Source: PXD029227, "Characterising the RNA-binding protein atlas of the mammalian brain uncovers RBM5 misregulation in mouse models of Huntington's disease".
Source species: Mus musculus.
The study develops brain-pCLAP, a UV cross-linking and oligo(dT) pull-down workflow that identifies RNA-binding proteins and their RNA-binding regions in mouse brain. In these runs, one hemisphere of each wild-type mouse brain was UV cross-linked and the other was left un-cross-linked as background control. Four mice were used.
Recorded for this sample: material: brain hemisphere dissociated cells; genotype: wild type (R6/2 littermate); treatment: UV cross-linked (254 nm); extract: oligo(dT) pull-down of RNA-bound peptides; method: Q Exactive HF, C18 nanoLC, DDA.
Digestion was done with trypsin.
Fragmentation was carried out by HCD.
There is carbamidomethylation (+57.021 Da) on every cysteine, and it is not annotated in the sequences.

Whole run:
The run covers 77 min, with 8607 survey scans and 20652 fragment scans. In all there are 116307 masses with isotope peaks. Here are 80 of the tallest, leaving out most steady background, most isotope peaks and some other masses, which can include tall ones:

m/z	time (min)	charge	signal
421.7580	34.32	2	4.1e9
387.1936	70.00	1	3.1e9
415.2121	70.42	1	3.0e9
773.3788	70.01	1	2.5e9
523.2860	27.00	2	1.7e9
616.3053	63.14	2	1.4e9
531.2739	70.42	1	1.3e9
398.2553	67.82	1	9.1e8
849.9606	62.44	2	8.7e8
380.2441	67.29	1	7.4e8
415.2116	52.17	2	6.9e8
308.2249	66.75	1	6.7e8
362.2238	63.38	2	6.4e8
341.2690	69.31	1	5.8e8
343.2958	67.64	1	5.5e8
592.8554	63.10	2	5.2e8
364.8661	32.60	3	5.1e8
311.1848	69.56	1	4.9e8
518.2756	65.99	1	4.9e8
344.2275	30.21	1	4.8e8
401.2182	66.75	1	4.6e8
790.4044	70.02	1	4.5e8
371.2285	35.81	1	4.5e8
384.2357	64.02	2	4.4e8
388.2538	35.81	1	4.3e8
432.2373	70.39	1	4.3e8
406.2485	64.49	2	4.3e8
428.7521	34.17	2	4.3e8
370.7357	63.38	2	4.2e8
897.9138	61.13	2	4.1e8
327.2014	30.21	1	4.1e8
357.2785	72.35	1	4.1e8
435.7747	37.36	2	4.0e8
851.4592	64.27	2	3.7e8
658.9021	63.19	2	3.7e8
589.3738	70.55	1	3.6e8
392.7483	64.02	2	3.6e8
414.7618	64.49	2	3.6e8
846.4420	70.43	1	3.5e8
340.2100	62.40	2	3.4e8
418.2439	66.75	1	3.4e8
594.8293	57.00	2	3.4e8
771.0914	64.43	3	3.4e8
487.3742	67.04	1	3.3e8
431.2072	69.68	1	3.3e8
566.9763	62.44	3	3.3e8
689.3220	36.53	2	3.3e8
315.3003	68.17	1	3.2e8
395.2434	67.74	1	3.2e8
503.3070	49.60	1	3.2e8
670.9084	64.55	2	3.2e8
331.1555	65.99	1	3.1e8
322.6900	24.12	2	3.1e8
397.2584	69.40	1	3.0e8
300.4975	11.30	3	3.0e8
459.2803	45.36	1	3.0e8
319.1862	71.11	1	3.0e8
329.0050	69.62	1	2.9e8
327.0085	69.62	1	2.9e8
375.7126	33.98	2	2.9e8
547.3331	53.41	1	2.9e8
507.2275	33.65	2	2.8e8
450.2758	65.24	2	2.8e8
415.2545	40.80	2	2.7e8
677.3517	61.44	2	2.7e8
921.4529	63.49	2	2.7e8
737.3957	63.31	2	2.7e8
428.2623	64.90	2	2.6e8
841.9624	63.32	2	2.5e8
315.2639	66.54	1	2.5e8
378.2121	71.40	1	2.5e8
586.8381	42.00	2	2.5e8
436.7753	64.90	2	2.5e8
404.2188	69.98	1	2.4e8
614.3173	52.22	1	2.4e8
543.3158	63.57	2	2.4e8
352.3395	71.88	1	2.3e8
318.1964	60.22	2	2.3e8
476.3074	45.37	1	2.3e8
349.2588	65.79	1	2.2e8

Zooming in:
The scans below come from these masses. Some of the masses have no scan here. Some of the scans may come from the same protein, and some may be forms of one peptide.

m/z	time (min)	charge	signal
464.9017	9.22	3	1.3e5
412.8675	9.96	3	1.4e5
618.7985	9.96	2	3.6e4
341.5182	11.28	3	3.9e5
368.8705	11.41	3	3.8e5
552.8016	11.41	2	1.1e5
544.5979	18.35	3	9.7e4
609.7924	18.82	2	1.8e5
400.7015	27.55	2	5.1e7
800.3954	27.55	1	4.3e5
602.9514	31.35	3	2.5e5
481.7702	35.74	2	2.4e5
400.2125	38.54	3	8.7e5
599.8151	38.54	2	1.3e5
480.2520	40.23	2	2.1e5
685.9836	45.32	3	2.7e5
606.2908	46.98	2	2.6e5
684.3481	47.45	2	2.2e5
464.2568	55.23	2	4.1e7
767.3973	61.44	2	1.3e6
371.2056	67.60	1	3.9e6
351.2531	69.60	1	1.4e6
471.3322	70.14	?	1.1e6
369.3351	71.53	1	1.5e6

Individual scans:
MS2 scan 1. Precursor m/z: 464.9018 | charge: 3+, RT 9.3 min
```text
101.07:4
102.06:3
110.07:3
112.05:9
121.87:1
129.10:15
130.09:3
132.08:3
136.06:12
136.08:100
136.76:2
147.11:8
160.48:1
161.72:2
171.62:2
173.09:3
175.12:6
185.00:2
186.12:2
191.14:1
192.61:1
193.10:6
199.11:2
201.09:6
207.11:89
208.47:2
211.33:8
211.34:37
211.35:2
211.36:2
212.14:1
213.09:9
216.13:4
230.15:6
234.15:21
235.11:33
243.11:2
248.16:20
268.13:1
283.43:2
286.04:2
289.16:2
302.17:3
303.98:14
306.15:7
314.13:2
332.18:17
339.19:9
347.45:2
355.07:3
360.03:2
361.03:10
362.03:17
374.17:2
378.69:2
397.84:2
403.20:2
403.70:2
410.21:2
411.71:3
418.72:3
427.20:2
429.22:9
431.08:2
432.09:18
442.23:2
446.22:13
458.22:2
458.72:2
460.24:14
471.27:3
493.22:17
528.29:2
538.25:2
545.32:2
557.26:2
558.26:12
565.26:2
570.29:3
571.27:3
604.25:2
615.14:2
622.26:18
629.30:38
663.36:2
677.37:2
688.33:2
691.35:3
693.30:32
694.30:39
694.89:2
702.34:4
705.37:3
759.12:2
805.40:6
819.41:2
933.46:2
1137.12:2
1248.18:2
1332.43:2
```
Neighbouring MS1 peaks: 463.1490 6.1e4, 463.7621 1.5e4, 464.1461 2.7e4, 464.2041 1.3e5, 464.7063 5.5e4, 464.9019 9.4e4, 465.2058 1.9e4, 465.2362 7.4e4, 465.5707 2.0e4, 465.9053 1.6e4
Leading candidate: RKADGYNQPDTK 99%
Source protein: Heterogeneous nuclear ribonucleoprotein Q (Syncrip, Q7TMK9)
Annotated peaks: 101.07 -> imm. Q, 129.10 -> y1-H2O, 130.09 -> y1-NH3, 136.08 -> imm. Y, 147.11 -> y1, 173.09 -> y3-H2O++, 230.15 -> y2-H2O, 248.16 -> y2, 314.13 -> internal PDT, 403.20 -> b7++, 442.23 -> y4-H2O, 458.22 -> b8-H2O++, 458.72 -> b8-NH3++, 460.24 -> y4, 471.27 -> b4, 528.29 -> b5, 570.29 -> y5-H2O, 571.27 -> y5-NH3, 663.36 -> a6, 691.35 -> b6, 702.34 -> y6, 805.40 -> b7, 933.46 -> b8

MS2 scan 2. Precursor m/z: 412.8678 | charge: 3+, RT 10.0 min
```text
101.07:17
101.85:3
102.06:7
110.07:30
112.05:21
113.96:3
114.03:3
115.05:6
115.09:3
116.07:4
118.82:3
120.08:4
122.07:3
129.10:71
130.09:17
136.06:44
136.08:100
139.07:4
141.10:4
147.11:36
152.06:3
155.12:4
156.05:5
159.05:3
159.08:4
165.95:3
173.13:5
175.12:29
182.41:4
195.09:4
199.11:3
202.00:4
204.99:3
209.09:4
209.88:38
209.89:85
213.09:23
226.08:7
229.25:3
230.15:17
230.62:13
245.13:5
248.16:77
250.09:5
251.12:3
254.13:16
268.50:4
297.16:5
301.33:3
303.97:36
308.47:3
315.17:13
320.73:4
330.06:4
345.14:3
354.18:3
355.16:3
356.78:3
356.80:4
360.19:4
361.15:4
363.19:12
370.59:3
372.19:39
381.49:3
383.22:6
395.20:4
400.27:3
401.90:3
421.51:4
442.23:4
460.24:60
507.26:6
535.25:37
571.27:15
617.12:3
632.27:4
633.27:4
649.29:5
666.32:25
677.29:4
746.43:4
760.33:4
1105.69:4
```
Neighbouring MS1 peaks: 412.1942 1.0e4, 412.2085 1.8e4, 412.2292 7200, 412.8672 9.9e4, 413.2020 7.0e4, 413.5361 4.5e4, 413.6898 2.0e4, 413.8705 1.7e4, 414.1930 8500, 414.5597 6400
Compared with scan 1, this peptide measures about 156.10 Da lighter. Recurring here: scan 1's y1, y2 and y4. Shifted by that mass: scan 1's b4 to 315.17 (b3 here), b5 to 372.19 (b4 here), b6 to 535.25 (b5 here), b7 to 649.29 (b6 here).
Leading candidate: KADGYNQPDTK 99%
Source protein: Heterogeneous nuclear ribonucleoprotein Q (Syncrip, Q7TMK9)
Annotated peaks: 101.07 -> imm. Q, 116.07 -> y2-NH3++, 129.10 -> y1-H2O, 130.09 -> y1-NH3, 136.08 -> imm. Y, 147.11 -> y1, 213.09 -> internal PD, 230.15 -> y2-H2O, 230.62 -> y4++, 248.16 -> y2, 297.16 -> b3-H2O, 315.17 -> b3, 354.18 -> b4-H2O, 355.16 -> b4-NH3, 363.19 -> y3, 372.19 -> b4, 442.23 -> y4-H2O, 460.24 -> y4, 507.26 -> a5, 535.25 -> b5, 571.27 -> y5-NH3, 632.27 -> b6-NH3, 649.29 -> b6, 760.33 -> b7-NH3

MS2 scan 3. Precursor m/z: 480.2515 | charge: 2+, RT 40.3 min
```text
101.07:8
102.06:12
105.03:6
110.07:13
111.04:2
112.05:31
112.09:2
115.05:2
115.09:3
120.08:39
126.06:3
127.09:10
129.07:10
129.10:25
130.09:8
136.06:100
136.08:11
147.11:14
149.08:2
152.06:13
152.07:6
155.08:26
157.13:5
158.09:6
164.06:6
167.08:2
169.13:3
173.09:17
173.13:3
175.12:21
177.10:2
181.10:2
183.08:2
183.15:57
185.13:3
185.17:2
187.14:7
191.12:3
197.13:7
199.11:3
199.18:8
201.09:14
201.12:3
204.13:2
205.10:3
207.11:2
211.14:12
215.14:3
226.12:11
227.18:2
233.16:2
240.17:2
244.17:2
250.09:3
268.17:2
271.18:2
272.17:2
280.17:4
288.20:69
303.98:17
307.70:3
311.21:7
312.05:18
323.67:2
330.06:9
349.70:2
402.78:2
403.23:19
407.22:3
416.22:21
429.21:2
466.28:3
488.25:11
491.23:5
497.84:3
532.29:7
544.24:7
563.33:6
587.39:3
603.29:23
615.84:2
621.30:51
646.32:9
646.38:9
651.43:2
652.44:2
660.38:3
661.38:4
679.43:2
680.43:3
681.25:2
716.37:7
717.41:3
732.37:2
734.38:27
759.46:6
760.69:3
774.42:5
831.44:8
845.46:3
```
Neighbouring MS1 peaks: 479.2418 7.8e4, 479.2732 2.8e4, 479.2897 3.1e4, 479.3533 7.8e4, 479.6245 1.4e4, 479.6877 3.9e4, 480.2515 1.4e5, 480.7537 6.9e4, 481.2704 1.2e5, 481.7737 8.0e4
Leading candidate: AGPIW(+31.99)DLR 90%
Source protein: Heterogeneous nuclear ribonucleoprotein Q (Syncrip, Q7TMK9)
Annotated peaks: 101.07 -> a2, 112.09 -> imm. R-NH3, 129.07 -> b2, 158.09 -> y1-NH3, 175.12 -> y1, 226.12 -> b3, 268.17 -> internal GPI, 271.18 -> y2-NH3, 288.20 -> y2, 403.23 -> y3, 407.22 -> y6-H2O++, 416.22 -> y6++, 429.21 -> internal PIW(+31.99), 544.24 -> internal PIW(+31.99)D, 603.29 -> y4-H2O, 621.30 -> y4, 716.37 -> y5-H2O, 734.38 -> y5, 831.44 -> y6

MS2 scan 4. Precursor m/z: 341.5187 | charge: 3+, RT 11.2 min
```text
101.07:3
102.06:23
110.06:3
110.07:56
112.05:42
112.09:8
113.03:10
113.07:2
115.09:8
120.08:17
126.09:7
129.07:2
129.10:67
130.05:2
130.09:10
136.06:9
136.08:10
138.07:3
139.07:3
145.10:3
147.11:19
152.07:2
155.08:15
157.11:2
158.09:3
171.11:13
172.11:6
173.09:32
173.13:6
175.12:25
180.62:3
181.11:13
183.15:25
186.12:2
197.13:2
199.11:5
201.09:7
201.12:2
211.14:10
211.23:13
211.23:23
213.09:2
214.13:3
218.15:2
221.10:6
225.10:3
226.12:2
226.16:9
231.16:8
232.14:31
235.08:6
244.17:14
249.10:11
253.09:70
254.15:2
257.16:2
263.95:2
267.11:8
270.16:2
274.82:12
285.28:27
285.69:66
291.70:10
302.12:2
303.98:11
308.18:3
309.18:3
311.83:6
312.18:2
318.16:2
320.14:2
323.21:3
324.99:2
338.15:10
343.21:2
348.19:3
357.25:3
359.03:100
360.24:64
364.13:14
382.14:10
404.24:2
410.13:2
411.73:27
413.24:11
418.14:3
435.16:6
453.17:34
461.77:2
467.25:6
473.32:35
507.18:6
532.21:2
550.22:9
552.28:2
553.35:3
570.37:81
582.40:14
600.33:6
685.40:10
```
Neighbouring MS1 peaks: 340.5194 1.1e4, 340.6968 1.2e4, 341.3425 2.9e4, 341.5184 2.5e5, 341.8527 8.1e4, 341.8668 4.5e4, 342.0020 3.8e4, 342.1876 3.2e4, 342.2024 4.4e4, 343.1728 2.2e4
Leading candidate: AEHDPLKGR 99%
Source protein: Cytoplasmic polyadenylation element-binding protein 2 (Cpeb2, Q812E0)
Annotated peaks: 102.06 -> imm. E, 110.07 -> imm. H, 112.09 -> imm. R-NH3, 157.11 -> y1-H2O, 158.09 -> y1-NH3, 172.11 -> y3-NH3++, 173.09 -> a2, 175.12 -> y1, 180.62 -> y3++, 201.09 -> b2, 214.13 -> y2-H2O, 232.14 -> y2, 274.82 -> y7+++, 285.69 -> y5++, 320.14 -> b3-H2O, 338.15 -> b3, 360.24 -> y3, 364.13 -> internal EHD-H2O, 382.14 -> internal EHD, 411.73 -> y7++, 435.16 -> b4-H2O, 453.17 -> b4, 467.25 -> y8-H2O++, 473.32 -> y4, 532.21 -> b5-H2O, 550.22 -> b5, 553.35 -> y5-NH3, 570.37 -> y5, 685.40 -> y6

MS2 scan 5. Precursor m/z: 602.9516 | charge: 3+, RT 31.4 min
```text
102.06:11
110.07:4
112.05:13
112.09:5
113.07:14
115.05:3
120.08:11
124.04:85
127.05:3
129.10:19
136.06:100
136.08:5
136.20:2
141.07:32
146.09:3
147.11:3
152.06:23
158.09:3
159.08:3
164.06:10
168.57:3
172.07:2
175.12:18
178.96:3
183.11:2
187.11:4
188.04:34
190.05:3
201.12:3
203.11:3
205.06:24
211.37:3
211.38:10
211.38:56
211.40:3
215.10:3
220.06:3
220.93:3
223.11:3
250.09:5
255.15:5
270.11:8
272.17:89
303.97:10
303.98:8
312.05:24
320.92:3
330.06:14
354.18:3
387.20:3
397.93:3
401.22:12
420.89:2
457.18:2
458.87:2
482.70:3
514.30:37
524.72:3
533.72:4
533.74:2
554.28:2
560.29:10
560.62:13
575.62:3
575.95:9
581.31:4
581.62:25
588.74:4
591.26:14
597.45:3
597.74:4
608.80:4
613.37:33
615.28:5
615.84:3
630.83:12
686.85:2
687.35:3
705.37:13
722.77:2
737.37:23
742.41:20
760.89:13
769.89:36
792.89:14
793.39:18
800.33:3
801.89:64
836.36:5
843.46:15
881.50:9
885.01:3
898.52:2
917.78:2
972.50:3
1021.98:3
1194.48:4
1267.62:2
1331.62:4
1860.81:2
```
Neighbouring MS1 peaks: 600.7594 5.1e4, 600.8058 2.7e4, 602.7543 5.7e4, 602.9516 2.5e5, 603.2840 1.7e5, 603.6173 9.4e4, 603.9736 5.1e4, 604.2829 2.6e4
Leading candidate: GM(+15.99)ETRPM(+15.99)ETEVLEPR 99%
Source protein: Cleavage stimulation factor subunit 2 tau variant (Cstf2t, Q8C7E9)
Annotated peaks: 102.06 -> imm. E, 112.09 -> imm. R-NH3, 141.07 -> b2-CH4SO, 158.09 -> y1-NH3, 175.12 -> y1, 205.06 -> b2, 255.15 -> y2-NH3, 270.11 -> b3-CH4SO, 272.17 -> y2, 387.20 -> internal ETR, 401.22 -> y3, 482.70 -> b8++, 514.30 -> y4, 581.62 -> parent-CH4SO+++, 588.74 -> b10-H2O++, 591.26 -> b5, 597.74 -> b10++, 608.80 -> y10++, 613.37 -> y5, 686.85 -> y11++, 687.35 -> y11++ M+1, 705.37 -> y12-CH4SO++, 737.37 -> y12++, 742.41 -> y6, 769.89 -> y13-CH4SO++, 792.89 -> y13-H2O++, 793.39 -> y13-H2O++ M+1, 801.89 -> y13++, 843.46 -> y7, 972.50 -> y8, 1194.48 -> b10

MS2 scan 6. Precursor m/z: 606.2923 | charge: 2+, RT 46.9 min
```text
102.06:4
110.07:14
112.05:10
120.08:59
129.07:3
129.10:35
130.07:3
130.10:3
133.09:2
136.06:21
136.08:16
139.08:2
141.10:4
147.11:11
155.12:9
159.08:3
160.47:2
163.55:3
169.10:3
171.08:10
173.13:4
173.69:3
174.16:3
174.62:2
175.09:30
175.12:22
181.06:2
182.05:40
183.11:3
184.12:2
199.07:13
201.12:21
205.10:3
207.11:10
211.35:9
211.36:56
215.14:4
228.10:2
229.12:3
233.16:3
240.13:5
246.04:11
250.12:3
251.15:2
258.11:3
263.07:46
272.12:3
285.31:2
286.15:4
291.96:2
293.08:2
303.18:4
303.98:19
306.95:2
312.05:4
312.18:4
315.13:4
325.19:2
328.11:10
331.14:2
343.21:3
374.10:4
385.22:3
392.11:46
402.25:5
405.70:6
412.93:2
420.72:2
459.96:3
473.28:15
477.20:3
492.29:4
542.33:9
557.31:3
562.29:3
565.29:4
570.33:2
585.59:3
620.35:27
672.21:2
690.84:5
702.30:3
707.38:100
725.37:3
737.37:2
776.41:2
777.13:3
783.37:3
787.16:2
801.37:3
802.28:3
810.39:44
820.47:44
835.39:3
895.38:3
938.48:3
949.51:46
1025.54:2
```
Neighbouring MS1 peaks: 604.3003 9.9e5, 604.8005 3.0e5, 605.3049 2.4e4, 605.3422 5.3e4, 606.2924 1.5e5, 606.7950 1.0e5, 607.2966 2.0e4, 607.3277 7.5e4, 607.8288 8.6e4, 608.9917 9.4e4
Leading candidate: DM(+15.99)ELSFAVQR 99%
Source protein: E3 ubiquitin-protein ligase makorin-3 (Mkrn3, Q60764) (or a close relative)
Annotated peaks: 102.06 -> imm. E, 120.08 -> imm. F, 173.13 -> internal LS-CO, 175.12 -> y1, 183.11 -> internal LS-H2O, 199.07 -> b2-CH4SO, 201.12 -> internal LS, 263.07 -> b2, 286.15 -> y2-NH3, 303.18 -> y2, 328.11 -> b3-CH4SO, 374.10 -> b3-H2O, 385.22 -> y3-NH3, 392.11 -> b3, 402.25 -> y3, 473.28 -> y4, 477.20 -> internal M(+15.99)ELS, 620.35 -> y5, 707.38 -> y6, 820.47 -> y7, 949.51 -> y8

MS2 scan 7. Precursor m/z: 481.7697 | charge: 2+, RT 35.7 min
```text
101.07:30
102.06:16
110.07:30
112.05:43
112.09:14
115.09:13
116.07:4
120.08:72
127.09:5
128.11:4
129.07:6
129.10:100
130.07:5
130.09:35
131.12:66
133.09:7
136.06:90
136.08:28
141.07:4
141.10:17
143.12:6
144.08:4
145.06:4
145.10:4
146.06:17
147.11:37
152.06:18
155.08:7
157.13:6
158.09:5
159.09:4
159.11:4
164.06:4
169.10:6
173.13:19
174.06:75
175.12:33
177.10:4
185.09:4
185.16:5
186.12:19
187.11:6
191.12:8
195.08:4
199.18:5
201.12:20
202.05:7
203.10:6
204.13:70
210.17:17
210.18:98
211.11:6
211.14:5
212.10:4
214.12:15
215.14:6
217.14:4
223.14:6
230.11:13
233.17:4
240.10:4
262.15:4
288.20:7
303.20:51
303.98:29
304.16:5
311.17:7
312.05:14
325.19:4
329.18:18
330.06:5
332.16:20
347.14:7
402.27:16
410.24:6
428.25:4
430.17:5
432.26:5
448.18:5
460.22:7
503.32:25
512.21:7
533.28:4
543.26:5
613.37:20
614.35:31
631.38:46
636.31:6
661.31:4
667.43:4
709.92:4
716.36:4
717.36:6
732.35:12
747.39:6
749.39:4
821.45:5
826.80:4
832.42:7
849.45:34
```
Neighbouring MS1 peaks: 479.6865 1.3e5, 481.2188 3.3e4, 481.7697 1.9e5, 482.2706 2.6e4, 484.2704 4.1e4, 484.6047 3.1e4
Leading candidate: LW(+31.99)QTVVGK 90%
Source protein: Serine-threonine kinase receptor-associated protein (Strap, Q9Z1Z2)
Annotated peaks: 101.07 -> imm. Q, 129.10 -> y1-H2O, 130.09 -> y1-NH3, 147.11 -> y1, 159.09 -> imm. W, 186.12 -> y2-H2O, 187.11 -> y2-NH3, 204.13 -> y2, 303.20 -> y3, 304.16 -> a2, 311.17 -> internal QTV-H2O, 329.18 -> internal QTV, 332.16 -> b2, 402.27 -> y4, 428.25 -> internal QTVV, 430.17 -> internal W(+31.99)QT-H2O, 448.18 -> internal W(+31.99)QT, 460.22 -> b3, 503.32 -> y5, 543.26 -> b4-H2O, 613.37 -> y6-H2O, 614.35 -> y6-NH3, 631.38 -> y6, 832.42 -> y7-NH3, 849.45 -> y7

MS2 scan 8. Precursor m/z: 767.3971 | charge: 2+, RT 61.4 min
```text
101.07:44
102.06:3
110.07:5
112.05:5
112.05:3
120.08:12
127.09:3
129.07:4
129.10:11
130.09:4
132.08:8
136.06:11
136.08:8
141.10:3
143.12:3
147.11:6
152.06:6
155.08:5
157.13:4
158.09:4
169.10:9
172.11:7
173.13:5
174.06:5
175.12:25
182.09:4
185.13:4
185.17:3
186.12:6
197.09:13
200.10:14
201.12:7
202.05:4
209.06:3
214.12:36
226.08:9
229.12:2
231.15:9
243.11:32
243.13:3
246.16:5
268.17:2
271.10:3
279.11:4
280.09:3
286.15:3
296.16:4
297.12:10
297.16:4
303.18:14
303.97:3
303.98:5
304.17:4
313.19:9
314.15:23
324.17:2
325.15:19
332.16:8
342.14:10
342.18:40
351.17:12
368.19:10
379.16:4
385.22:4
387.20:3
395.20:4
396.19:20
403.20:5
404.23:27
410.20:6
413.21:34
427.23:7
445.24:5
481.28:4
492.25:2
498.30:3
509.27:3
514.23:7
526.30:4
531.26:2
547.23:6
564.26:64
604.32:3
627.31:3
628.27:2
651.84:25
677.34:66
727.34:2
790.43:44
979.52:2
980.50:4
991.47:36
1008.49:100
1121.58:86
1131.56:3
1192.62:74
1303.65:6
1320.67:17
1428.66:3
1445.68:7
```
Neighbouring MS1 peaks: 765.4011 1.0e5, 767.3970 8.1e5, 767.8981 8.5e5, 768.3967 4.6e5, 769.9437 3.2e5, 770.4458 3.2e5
Leading candidate: VNQAIW(+31.99)LLCTGAR 90%
Source protein: Small ribosomal subunit protein uS7 (Rps5, P97461)
Annotated peaks: 101.07 -> imm. Q, 129.07 -> internal GA, 157.13 -> internal AI-CO, 158.09 -> y1-NH3, 172.11 -> internal QA-CO, 175.12 -> y1, 185.13 -> internal AI, 186.12 -> a2, 197.09 -> b2-NH3, 200.10 -> internal QA, 214.12 -> b2, 243.11 -> internal NQ, 246.16 -> y2, 286.15 -> y3-NH3, 303.18 -> y3, 304.17 -> internal IW(+31.99)-CO, 313.19 -> internal QAI, 314.15 -> internal NQA, 324.17 -> b3-H2O, 325.15 -> b3-NH3, 332.16 -> internal IW(+31.99), 342.18 -> b3, 385.22 -> a4, 387.20 -> y4-NH3, 395.20 -> b4-H2O, 396.19 -> b4-NH3, 403.20 -> internal AIW(+31.99), 404.23 -> y4, 413.21 -> b4, 427.23 -> internal NQAI, 445.24 -> internal IW(+31.99)L, 498.30 -> a5, 509.27 -> b5-NH3, 526.30 -> b5, 531.26 -> internal QAIW(+31.99), 547.23 -> y5-NH3, 564.26 -> y5, 651.84 -> y11-H2O++, 677.34 -> y6, 727.34 -> b6-NH3, 790.43 -> y7, 991.47 -> y8-NH3, 1008.49 -> y8, 1121.58 -> y9, 1192.62 -> y10, 1303.65 -> y11-NH3, 1320.67 -> y11

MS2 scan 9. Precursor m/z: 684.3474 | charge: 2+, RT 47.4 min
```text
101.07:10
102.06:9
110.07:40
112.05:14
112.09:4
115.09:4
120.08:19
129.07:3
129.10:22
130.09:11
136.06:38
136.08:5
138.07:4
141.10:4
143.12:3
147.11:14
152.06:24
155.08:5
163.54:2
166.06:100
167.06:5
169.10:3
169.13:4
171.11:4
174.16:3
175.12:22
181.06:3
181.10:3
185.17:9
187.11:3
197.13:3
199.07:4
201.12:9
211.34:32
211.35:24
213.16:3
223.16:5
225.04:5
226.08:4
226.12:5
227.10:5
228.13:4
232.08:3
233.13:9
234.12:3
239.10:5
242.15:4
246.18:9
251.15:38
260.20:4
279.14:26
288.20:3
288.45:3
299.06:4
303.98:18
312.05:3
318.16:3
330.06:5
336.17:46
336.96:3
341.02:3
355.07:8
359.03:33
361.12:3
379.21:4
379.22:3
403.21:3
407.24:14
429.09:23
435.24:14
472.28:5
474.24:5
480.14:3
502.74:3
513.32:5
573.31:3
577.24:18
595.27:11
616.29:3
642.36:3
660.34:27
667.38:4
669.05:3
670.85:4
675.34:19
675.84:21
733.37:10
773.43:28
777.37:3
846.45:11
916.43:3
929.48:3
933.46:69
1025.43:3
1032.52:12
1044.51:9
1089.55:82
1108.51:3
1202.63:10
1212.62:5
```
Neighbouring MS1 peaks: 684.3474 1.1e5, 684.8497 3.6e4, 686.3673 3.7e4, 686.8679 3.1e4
Leading candidate: (+27.99)-HIGVCISVANNR 60%; (+27.99)-HLGVCISVANNR 30%
These differ only by I and L, which have the same mass.
Source protein: Heterogeneous nuclear ribonucleoprotein Q (Syncrip, Q7TMK9)
Annotated peaks for the first candidate: 110.07 -> imm. H, 112.09 -> imm. R-NH3, 138.07 -> a1, 143.12 -> internal IG-CO, 166.06 -> b1, 169.10 -> internal SV-H2O, 171.11 -> internal IG, 175.12 -> y1, 187.11 -> internal SV, 201.12 -> internal IS, 251.15 -> a2, 279.14 -> b2, 318.16 -> b3-H2O, 336.17 -> b3, 403.21 -> y3, 407.24 -> a4, 435.24 -> b4, 474.24 -> y4, 573.31 -> y5, 595.27 -> b5, 660.34 -> y6, 675.34 -> parent-H2O++, 675.84 -> parent-H2O++ M+1, 773.43 -> y7, 777.37 -> b7-H2O, 916.43 -> y8-NH3, 933.46 -> y8, 1032.52 -> y9, 1089.55 -> y10, 1202.63 -> y11

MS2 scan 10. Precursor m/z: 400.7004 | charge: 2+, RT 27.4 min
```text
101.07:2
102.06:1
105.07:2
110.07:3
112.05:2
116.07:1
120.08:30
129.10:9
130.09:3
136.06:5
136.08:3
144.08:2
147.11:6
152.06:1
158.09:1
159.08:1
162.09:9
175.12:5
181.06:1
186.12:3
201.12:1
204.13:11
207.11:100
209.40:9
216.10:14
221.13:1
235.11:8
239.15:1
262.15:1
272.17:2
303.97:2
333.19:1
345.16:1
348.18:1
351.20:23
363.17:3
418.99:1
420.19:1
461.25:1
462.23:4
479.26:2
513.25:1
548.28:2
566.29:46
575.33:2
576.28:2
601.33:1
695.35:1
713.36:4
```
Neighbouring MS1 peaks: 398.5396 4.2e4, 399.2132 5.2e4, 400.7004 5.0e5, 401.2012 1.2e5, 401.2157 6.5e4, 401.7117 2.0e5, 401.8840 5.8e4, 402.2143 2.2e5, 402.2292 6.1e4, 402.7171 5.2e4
Leading candidate: SFSQFGK 99%
Source protein: Heterogeneous nuclear ribonucleoprotein Q (Syncrip, Q7TMK9)
Annotated peaks: 101.07 -> imm. Q, 120.08 -> imm. F, 129.10 -> y1-H2O, 130.09 -> y1-NH3, 147.11 -> y1, 186.12 -> y2-H2O, 204.13 -> y2, 207.11 -> a2, 216.10 -> internal SQ, 235.11 -> b2, 333.19 -> y3-H2O, 345.16 -> internal FSQ-H2O, 348.18 -> y6-H2O++, 351.20 -> y3, 363.17 -> internal FSQ, 420.19 -> internal SQFG, 461.25 -> y4-H2O, 462.23 -> y4-NH3, 479.26 -> y4, 548.28 -> y5-H2O, 566.29 -> y5, 695.35 -> y6-H2O, 713.36 -> y6

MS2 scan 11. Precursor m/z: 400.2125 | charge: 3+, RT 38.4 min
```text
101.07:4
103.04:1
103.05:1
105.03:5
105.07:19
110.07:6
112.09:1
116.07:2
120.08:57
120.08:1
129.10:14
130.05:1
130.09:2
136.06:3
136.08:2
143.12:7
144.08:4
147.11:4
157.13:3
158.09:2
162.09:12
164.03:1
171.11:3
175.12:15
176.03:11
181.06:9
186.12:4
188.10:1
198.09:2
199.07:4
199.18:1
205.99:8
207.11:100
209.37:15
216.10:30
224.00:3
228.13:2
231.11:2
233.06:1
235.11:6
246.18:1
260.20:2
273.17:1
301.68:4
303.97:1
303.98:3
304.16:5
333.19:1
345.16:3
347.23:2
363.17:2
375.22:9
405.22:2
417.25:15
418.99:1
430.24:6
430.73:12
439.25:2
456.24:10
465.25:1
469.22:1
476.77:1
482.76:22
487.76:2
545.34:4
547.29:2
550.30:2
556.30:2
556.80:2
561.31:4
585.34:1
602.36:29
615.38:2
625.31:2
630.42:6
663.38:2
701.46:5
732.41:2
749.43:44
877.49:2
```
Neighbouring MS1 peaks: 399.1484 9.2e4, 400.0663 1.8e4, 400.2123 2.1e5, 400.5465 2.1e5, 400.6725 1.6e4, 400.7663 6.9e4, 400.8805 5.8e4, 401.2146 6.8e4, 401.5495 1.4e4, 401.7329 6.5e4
Compared with scan 10, this peptide measures about 398.23 Da heavier. The peaks in common include that scan's b2. Shifted by that mass: scan 10's y1 to 545.34 (y4 here), y2 to 602.36 (y5 here), y3 to 749.43 (y6 here), y4 to 877.49 (y7 here).
Leading candidate: SFSQFGKLER 99%
Source protein: Heterogeneous nuclear ribonucleoprotein Q (Syncrip, Q7TMK9)
Annotated peaks: 101.07 -> imm. Q, 112.09 -> imm. R-NH3, 120.08 -> imm. F, 158.09 -> y1-NH3, 175.12 -> y1, 186.12 -> internal GK, 188.10 -> internal SQ-CO, 198.09 -> internal SQ-H2O, 207.11 -> a2, 216.10 -> internal SQ, 235.11 -> b2, 273.17 -> y4++, 301.68 -> y5++, 304.16 -> y2, 333.19 -> internal FGK, 345.16 -> internal FSQ-H2O, 363.17 -> internal FSQ, 375.22 -> y6++, 417.25 -> y3, 430.24 -> y7-H2O++, 430.73 -> y7-NH3++, 439.25 -> y7++, 482.76 -> y8++, 545.34 -> y4, 547.29 -> y9-H2O++, 556.30 -> y9++, 556.80 -> y9++ M+1, 585.34 -> y5-NH3, 602.36 -> y5, 732.41 -> y6-NH3, 749.43 -> y6, 877.49 -> y7
Likely interfering peptide: VAGILTVK (2+, m/z 400.77): 147.11 -> y1, 171.11 -> b2, 228.13 -> b3, 246.18 -> y2, 347.23 -> y3, 630.42 -> y6, 701.46 -> y7

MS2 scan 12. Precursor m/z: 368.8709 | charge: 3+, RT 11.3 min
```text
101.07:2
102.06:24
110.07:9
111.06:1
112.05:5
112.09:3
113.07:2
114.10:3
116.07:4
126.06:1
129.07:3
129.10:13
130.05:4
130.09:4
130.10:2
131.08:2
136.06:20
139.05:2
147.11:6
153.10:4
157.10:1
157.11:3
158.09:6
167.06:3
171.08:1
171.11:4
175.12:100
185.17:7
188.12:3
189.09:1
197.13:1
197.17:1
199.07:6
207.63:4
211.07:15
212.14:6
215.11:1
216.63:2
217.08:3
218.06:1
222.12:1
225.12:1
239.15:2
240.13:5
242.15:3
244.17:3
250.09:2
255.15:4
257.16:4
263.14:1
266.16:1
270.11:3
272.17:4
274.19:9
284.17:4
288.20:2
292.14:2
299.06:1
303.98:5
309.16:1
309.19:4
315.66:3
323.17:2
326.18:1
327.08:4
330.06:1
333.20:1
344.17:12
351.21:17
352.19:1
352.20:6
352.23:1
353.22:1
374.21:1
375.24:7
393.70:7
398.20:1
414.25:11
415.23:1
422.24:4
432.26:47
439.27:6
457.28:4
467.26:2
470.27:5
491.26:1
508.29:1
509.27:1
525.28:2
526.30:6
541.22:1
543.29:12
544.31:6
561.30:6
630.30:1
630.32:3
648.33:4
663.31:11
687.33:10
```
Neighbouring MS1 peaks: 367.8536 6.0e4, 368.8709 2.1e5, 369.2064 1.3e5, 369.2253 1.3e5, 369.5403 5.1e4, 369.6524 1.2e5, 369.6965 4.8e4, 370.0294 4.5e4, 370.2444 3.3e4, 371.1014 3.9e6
Leading candidate: KQLSSEGTVR 99%
Source protein: E3 ubiquitin-protein ligase makorin-2 (Mkrn2, Q9ERV1)
Annotated peaks: 101.07 -> imm. Q, 102.06 -> imm. E, 112.09 -> imm. R-NH3, 157.11 -> y1-H2O, 158.09 -> y1-NH3, 175.12 -> y1, 188.12 -> y3++, 189.09 -> internal SE-CO, 199.07 -> internal SE-H2O, 207.63 -> y4-H2O++, 216.63 -> y4++, 217.08 -> internal SE, 239.15 -> b2-H2O, 240.13 -> b2-NH3, 242.15 -> internal QL, 257.16 -> b2, 274.19 -> y2, 352.23 -> b3-H2O, 353.22 -> b3-NH3, 375.24 -> y3, 414.25 -> y4-H2O, 415.23 -> y4-NH3, 432.26 -> y4, 439.27 -> b4-H2O, 457.28 -> b4, 526.30 -> b5-H2O, 543.29 -> y5-H2O, 544.31 -> b5, 561.30 -> y5, 630.32 -> y6-H2O, 648.33 -> y6

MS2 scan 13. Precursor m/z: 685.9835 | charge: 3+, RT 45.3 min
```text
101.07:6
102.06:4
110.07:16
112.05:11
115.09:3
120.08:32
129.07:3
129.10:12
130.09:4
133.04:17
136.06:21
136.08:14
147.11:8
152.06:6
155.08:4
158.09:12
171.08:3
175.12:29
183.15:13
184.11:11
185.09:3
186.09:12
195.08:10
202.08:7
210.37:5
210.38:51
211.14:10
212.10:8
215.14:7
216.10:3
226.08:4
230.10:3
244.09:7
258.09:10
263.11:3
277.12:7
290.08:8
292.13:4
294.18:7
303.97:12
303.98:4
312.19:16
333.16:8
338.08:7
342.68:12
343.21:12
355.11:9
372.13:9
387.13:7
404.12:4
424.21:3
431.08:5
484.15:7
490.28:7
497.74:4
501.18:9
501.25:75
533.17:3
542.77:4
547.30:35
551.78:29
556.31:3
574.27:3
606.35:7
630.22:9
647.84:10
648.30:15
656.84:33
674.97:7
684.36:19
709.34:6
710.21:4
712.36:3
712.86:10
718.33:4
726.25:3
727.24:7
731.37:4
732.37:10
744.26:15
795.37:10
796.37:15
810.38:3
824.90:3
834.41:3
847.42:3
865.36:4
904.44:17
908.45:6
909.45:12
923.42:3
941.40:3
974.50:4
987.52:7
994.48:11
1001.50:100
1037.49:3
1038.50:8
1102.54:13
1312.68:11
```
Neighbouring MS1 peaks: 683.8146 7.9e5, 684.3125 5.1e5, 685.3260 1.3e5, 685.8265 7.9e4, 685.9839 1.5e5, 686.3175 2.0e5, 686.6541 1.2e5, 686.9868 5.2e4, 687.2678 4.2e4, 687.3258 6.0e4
Leading candidate: NPCENEPLTPGYHGFPAR 99%
Source protein: RNA binding protein fox-1 homolog 2 (Rbfox2, A0A2I3BRA9)
Annotated peaks: 102.06 -> imm. E, 110.07 -> imm. H, 120.08 -> imm. F, 133.04 -> imm. C(cam), 136.08 -> imm. Y, 155.08 -> internal PG, 158.09 -> y1-NH3, 175.12 -> y1, 183.15 -> internal PL-CO, 184.11 -> a2, 195.08 -> b2-NH3, 211.14 -> internal PL, 212.10 -> b2, 215.14 -> internal LT, 216.10 -> internal EN-CO, 226.08 -> internal EN-H2O, 230.10 -> internal PC-CO, 244.09 -> internal EN, 258.09 -> internal PC, 290.08 -> internal CE, 294.18 -> internal PLT-H2O, 312.19 -> internal PLT, 342.68 -> y6++, 343.21 -> y3, 355.11 -> b3-NH3, 372.13 -> b3, 387.13 -> internal PCE, 404.12 -> internal CEN, 424.21 -> y7++, 484.15 -> b4-NH3, 490.28 -> y4, 501.18 -> b4, 501.25 -> y9++, 533.17 -> internal CENE, 542.77 -> y10-H2O++, 547.30 -> y5, 551.78 -> y10++, 630.22 -> internal PCENE, 647.84 -> y12-H2O++, 656.84 -> y12++, 684.36 -> y6, 712.36 -> y13-H2O++, 726.25 -> b6-H2O, 727.24 -> b6-NH3, 744.26 -> b6, 847.42 -> y7, 904.44 -> y8, 1001.50 -> y9, 1102.54 -> y10, 1312.68 -> y12

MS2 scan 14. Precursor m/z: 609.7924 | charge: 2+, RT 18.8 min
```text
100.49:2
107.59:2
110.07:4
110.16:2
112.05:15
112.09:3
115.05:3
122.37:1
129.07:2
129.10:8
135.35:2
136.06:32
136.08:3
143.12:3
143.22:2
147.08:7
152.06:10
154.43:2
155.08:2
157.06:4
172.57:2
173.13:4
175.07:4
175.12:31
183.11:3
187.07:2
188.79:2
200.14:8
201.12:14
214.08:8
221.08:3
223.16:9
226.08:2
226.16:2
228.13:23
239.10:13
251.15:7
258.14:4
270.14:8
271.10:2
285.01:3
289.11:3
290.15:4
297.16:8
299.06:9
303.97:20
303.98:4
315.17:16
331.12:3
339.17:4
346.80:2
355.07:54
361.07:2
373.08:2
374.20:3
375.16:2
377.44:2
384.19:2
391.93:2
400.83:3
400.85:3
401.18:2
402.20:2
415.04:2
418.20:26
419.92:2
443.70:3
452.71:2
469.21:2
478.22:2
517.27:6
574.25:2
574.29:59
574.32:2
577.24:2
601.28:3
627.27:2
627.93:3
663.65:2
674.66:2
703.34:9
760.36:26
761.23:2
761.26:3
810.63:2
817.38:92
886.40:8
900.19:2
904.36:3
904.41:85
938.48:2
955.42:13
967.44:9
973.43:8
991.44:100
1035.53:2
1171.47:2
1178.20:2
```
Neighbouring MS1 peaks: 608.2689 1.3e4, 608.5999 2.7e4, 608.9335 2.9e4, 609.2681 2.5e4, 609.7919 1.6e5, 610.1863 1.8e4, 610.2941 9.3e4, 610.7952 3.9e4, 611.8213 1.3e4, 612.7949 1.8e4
Leading candidate: GGISSGGEGVQDR 99%
Source protein: A-kinase anchor protein 8 (Akap8, Q9DBR0)
Annotated peaks: 112.09 -> imm. R-NH3, 115.05 -> b2, 147.08 -> internal SS-CO, 157.06 -> internal SS-H2O, 173.13 -> internal IS-CO, 175.07 -> internal SS, 175.12 -> y1, 183.11 -> internal IS-H2O, 187.07 -> internal GE, 200.14 -> a3, 201.12 -> internal IS, 228.13 -> b3, 258.14 -> internal GIS, 289.11 -> internal SSGG, 290.15 -> y2, 297.16 -> b4-H2O, 315.17 -> b4, 331.12 -> internal SGGE, 374.20 -> a5, 384.19 -> b5-H2O, 401.18 -> y3-NH3, 402.20 -> b5, 418.20 -> y3, 443.70 -> y9-H2O++, 452.71 -> y9++, 517.27 -> y4, 574.29 -> y5, 627.27 -> b8-H2O, 703.34 -> y6, 760.36 -> y7, 817.38 -> y8, 886.40 -> y9-H2O, 904.41 -> y9, 973.43 -> y10-H2O, 991.44 -> y10

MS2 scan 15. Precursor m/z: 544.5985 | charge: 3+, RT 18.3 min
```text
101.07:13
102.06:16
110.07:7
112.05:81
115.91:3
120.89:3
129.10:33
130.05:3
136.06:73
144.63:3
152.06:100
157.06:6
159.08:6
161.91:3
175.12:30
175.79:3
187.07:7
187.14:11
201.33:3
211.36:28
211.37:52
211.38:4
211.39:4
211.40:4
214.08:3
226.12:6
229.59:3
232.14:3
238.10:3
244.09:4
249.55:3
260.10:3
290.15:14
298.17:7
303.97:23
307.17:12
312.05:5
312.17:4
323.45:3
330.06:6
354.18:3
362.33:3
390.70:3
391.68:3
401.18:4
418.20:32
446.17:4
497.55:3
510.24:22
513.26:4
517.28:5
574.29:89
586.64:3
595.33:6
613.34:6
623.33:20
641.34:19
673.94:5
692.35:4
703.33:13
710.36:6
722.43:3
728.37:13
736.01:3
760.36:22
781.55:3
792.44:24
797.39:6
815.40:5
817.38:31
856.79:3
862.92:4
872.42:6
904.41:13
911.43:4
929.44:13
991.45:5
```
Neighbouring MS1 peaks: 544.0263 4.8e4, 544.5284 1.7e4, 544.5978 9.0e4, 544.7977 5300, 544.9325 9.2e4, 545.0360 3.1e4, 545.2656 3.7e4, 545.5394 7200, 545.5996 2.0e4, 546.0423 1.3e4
Relative to scan 14, this peptide measures about 413.20 Da heavier. The peaks in common include scan 14's y3, y4, y5, y6, y7, y8, y9 and y10. Shifted by that mass: that scan's b3 to 641.34 (b7 here), b4 to 728.37 (b8 here), b5 to 815.40 (b9 here).
Leading candidate: EGGR(+14.02)GGISSGGEGVQDR 85%
Source protein: A-kinase anchor protein 8 (Akap8, Q9DBR0)
Annotated peaks: 101.07 -> imm. Q, 102.06 -> a1, 159.08 -> a2, 175.12 -> y1, 187.07 -> b2, 244.09 -> b3, 290.15 -> y2, 312.17 -> b7-H2O++, 401.18 -> y3-NH3, 418.20 -> y3, 510.24 -> b6-H2O, 517.28 -> y4, 574.29 -> y5, 613.34 -> a7, 623.33 -> b7-H2O, 641.34 -> b7, 703.33 -> y6, 710.36 -> b8-H2O, 728.37 -> b8, 760.36 -> y7, 797.39 -> b9-H2O, 815.40 -> b9, 817.38 -> y8, 872.42 -> b10, 904.41 -> y9, 911.43 -> b11-H2O, 929.44 -> b11, 991.45 -> y10

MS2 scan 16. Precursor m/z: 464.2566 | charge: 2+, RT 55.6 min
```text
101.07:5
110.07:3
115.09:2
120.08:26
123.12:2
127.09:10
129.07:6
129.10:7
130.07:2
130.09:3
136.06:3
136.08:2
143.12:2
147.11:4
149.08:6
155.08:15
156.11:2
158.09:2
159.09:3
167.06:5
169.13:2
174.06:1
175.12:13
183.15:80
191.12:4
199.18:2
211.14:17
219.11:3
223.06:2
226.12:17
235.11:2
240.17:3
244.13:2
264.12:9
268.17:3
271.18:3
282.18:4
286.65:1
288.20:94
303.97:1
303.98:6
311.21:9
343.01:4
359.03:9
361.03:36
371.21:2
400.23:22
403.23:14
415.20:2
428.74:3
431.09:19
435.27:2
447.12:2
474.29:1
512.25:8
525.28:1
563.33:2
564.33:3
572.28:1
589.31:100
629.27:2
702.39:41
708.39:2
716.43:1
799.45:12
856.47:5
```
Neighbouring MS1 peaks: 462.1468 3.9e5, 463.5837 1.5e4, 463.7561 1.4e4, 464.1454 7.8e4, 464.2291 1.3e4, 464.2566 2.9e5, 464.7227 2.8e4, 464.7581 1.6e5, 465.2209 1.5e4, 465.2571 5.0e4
Against scan 3, this peptide measures about 31.99 Da lighter. Recurring here: that scan's b2, b3, y1, y2 and y3. Shifted by that mass, divided by the ion's charge: scan 3's y4 to 589.31, y5 to 702.39, y6 to 799.45, y6++ to 400.23.
Leading candidate: AGPIWDLR 99%
Source protein: Heterogeneous nuclear ribonucleoprotein Q (Syncrip, Q7TMK9)
Annotated peaks: 101.07 -> a2, 127.09 -> internal GP-CO, 129.07 -> b2, 155.08 -> internal GP, 158.09 -> y1-NH3, 159.09 -> imm. W, 175.12 -> y1, 183.15 -> internal PI-CO, 211.14 -> internal PI, 226.12 -> b3, 268.17 -> internal GPI, 271.18 -> y2-NH3, 286.65 -> y4-NH3++, 288.20 -> y2, 400.23 -> y6++, 403.23 -> y3, 415.20 -> internal IWD, 428.74 -> y7++, 512.25 -> internal PIWD, 525.28 -> b5, 572.28 -> y4-NH3, 589.31 -> y4, 702.39 -> y5, 799.45 -> y6, 856.47 -> y7

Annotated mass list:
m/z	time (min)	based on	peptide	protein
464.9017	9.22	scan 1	RKADGYNQPDTK	Syncrip
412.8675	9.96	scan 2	KADGYNQPDTK	Syncrip
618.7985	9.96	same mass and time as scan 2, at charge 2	KADGYNQPDTK	Syncrip
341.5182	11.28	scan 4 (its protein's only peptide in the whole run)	AEHDPLKGR	Cpeb2 (rests on one peptide)
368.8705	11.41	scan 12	KQLSSEGTVR	Mkrn2
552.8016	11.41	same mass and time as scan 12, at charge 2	KQLSSEGTVR	Mkrn2
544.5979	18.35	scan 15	EGGR(+14.02)GGISSGGEGVQDR	Akap8
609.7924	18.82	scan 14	GGISSGGEGVQDR	Akap8
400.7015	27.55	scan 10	SFSQFGK	Syncrip
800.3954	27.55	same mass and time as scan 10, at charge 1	SFSQFGK	Syncrip
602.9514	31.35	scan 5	GM(+15.99)ETRPM(+15.99)ETEVLEPR	Cstf2t
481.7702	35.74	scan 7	LW(+31.99)QTVVGK	Strap
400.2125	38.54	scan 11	SFSQFGKLER	Syncrip
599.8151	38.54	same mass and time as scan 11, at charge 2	SFSQFGKLER	Syncrip
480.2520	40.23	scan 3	AGPIW(+31.99)DLR	Syncrip
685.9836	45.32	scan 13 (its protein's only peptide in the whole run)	NPCENEPLTPGYHGFPAR	Rbfox2 (rests on one peptide)
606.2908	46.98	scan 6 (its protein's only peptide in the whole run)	DM(+15.99)ELSFAVQR	Mkrn3 (or a close relative) (rests on one peptide)
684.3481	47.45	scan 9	(+27.99)-HIGVCISVANNR (I or L uncertain)	Syncrip
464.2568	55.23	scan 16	AGPIWDLR	Syncrip
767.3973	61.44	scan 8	VNQAIW(+31.99)LLCTGAR	Rps5
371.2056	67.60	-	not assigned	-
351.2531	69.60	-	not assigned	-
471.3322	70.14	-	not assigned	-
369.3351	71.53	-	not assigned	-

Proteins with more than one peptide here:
- Scans 1, 2, 3, 9, 10, 11 and 16: 6 peptides of Heterogeneous nuclear ribonucleoprotein Q (Syncrip, Q7TMK9). These scans cover residues 185-192, 233-244, 357-366 and 565-576 of its 623 residues.
- Scans 14 and 15: 2 peptides of A-kinase anchor protein 8 (Akap8, Q9DBR0). These scans cover residues 106-122 of its 687 residues.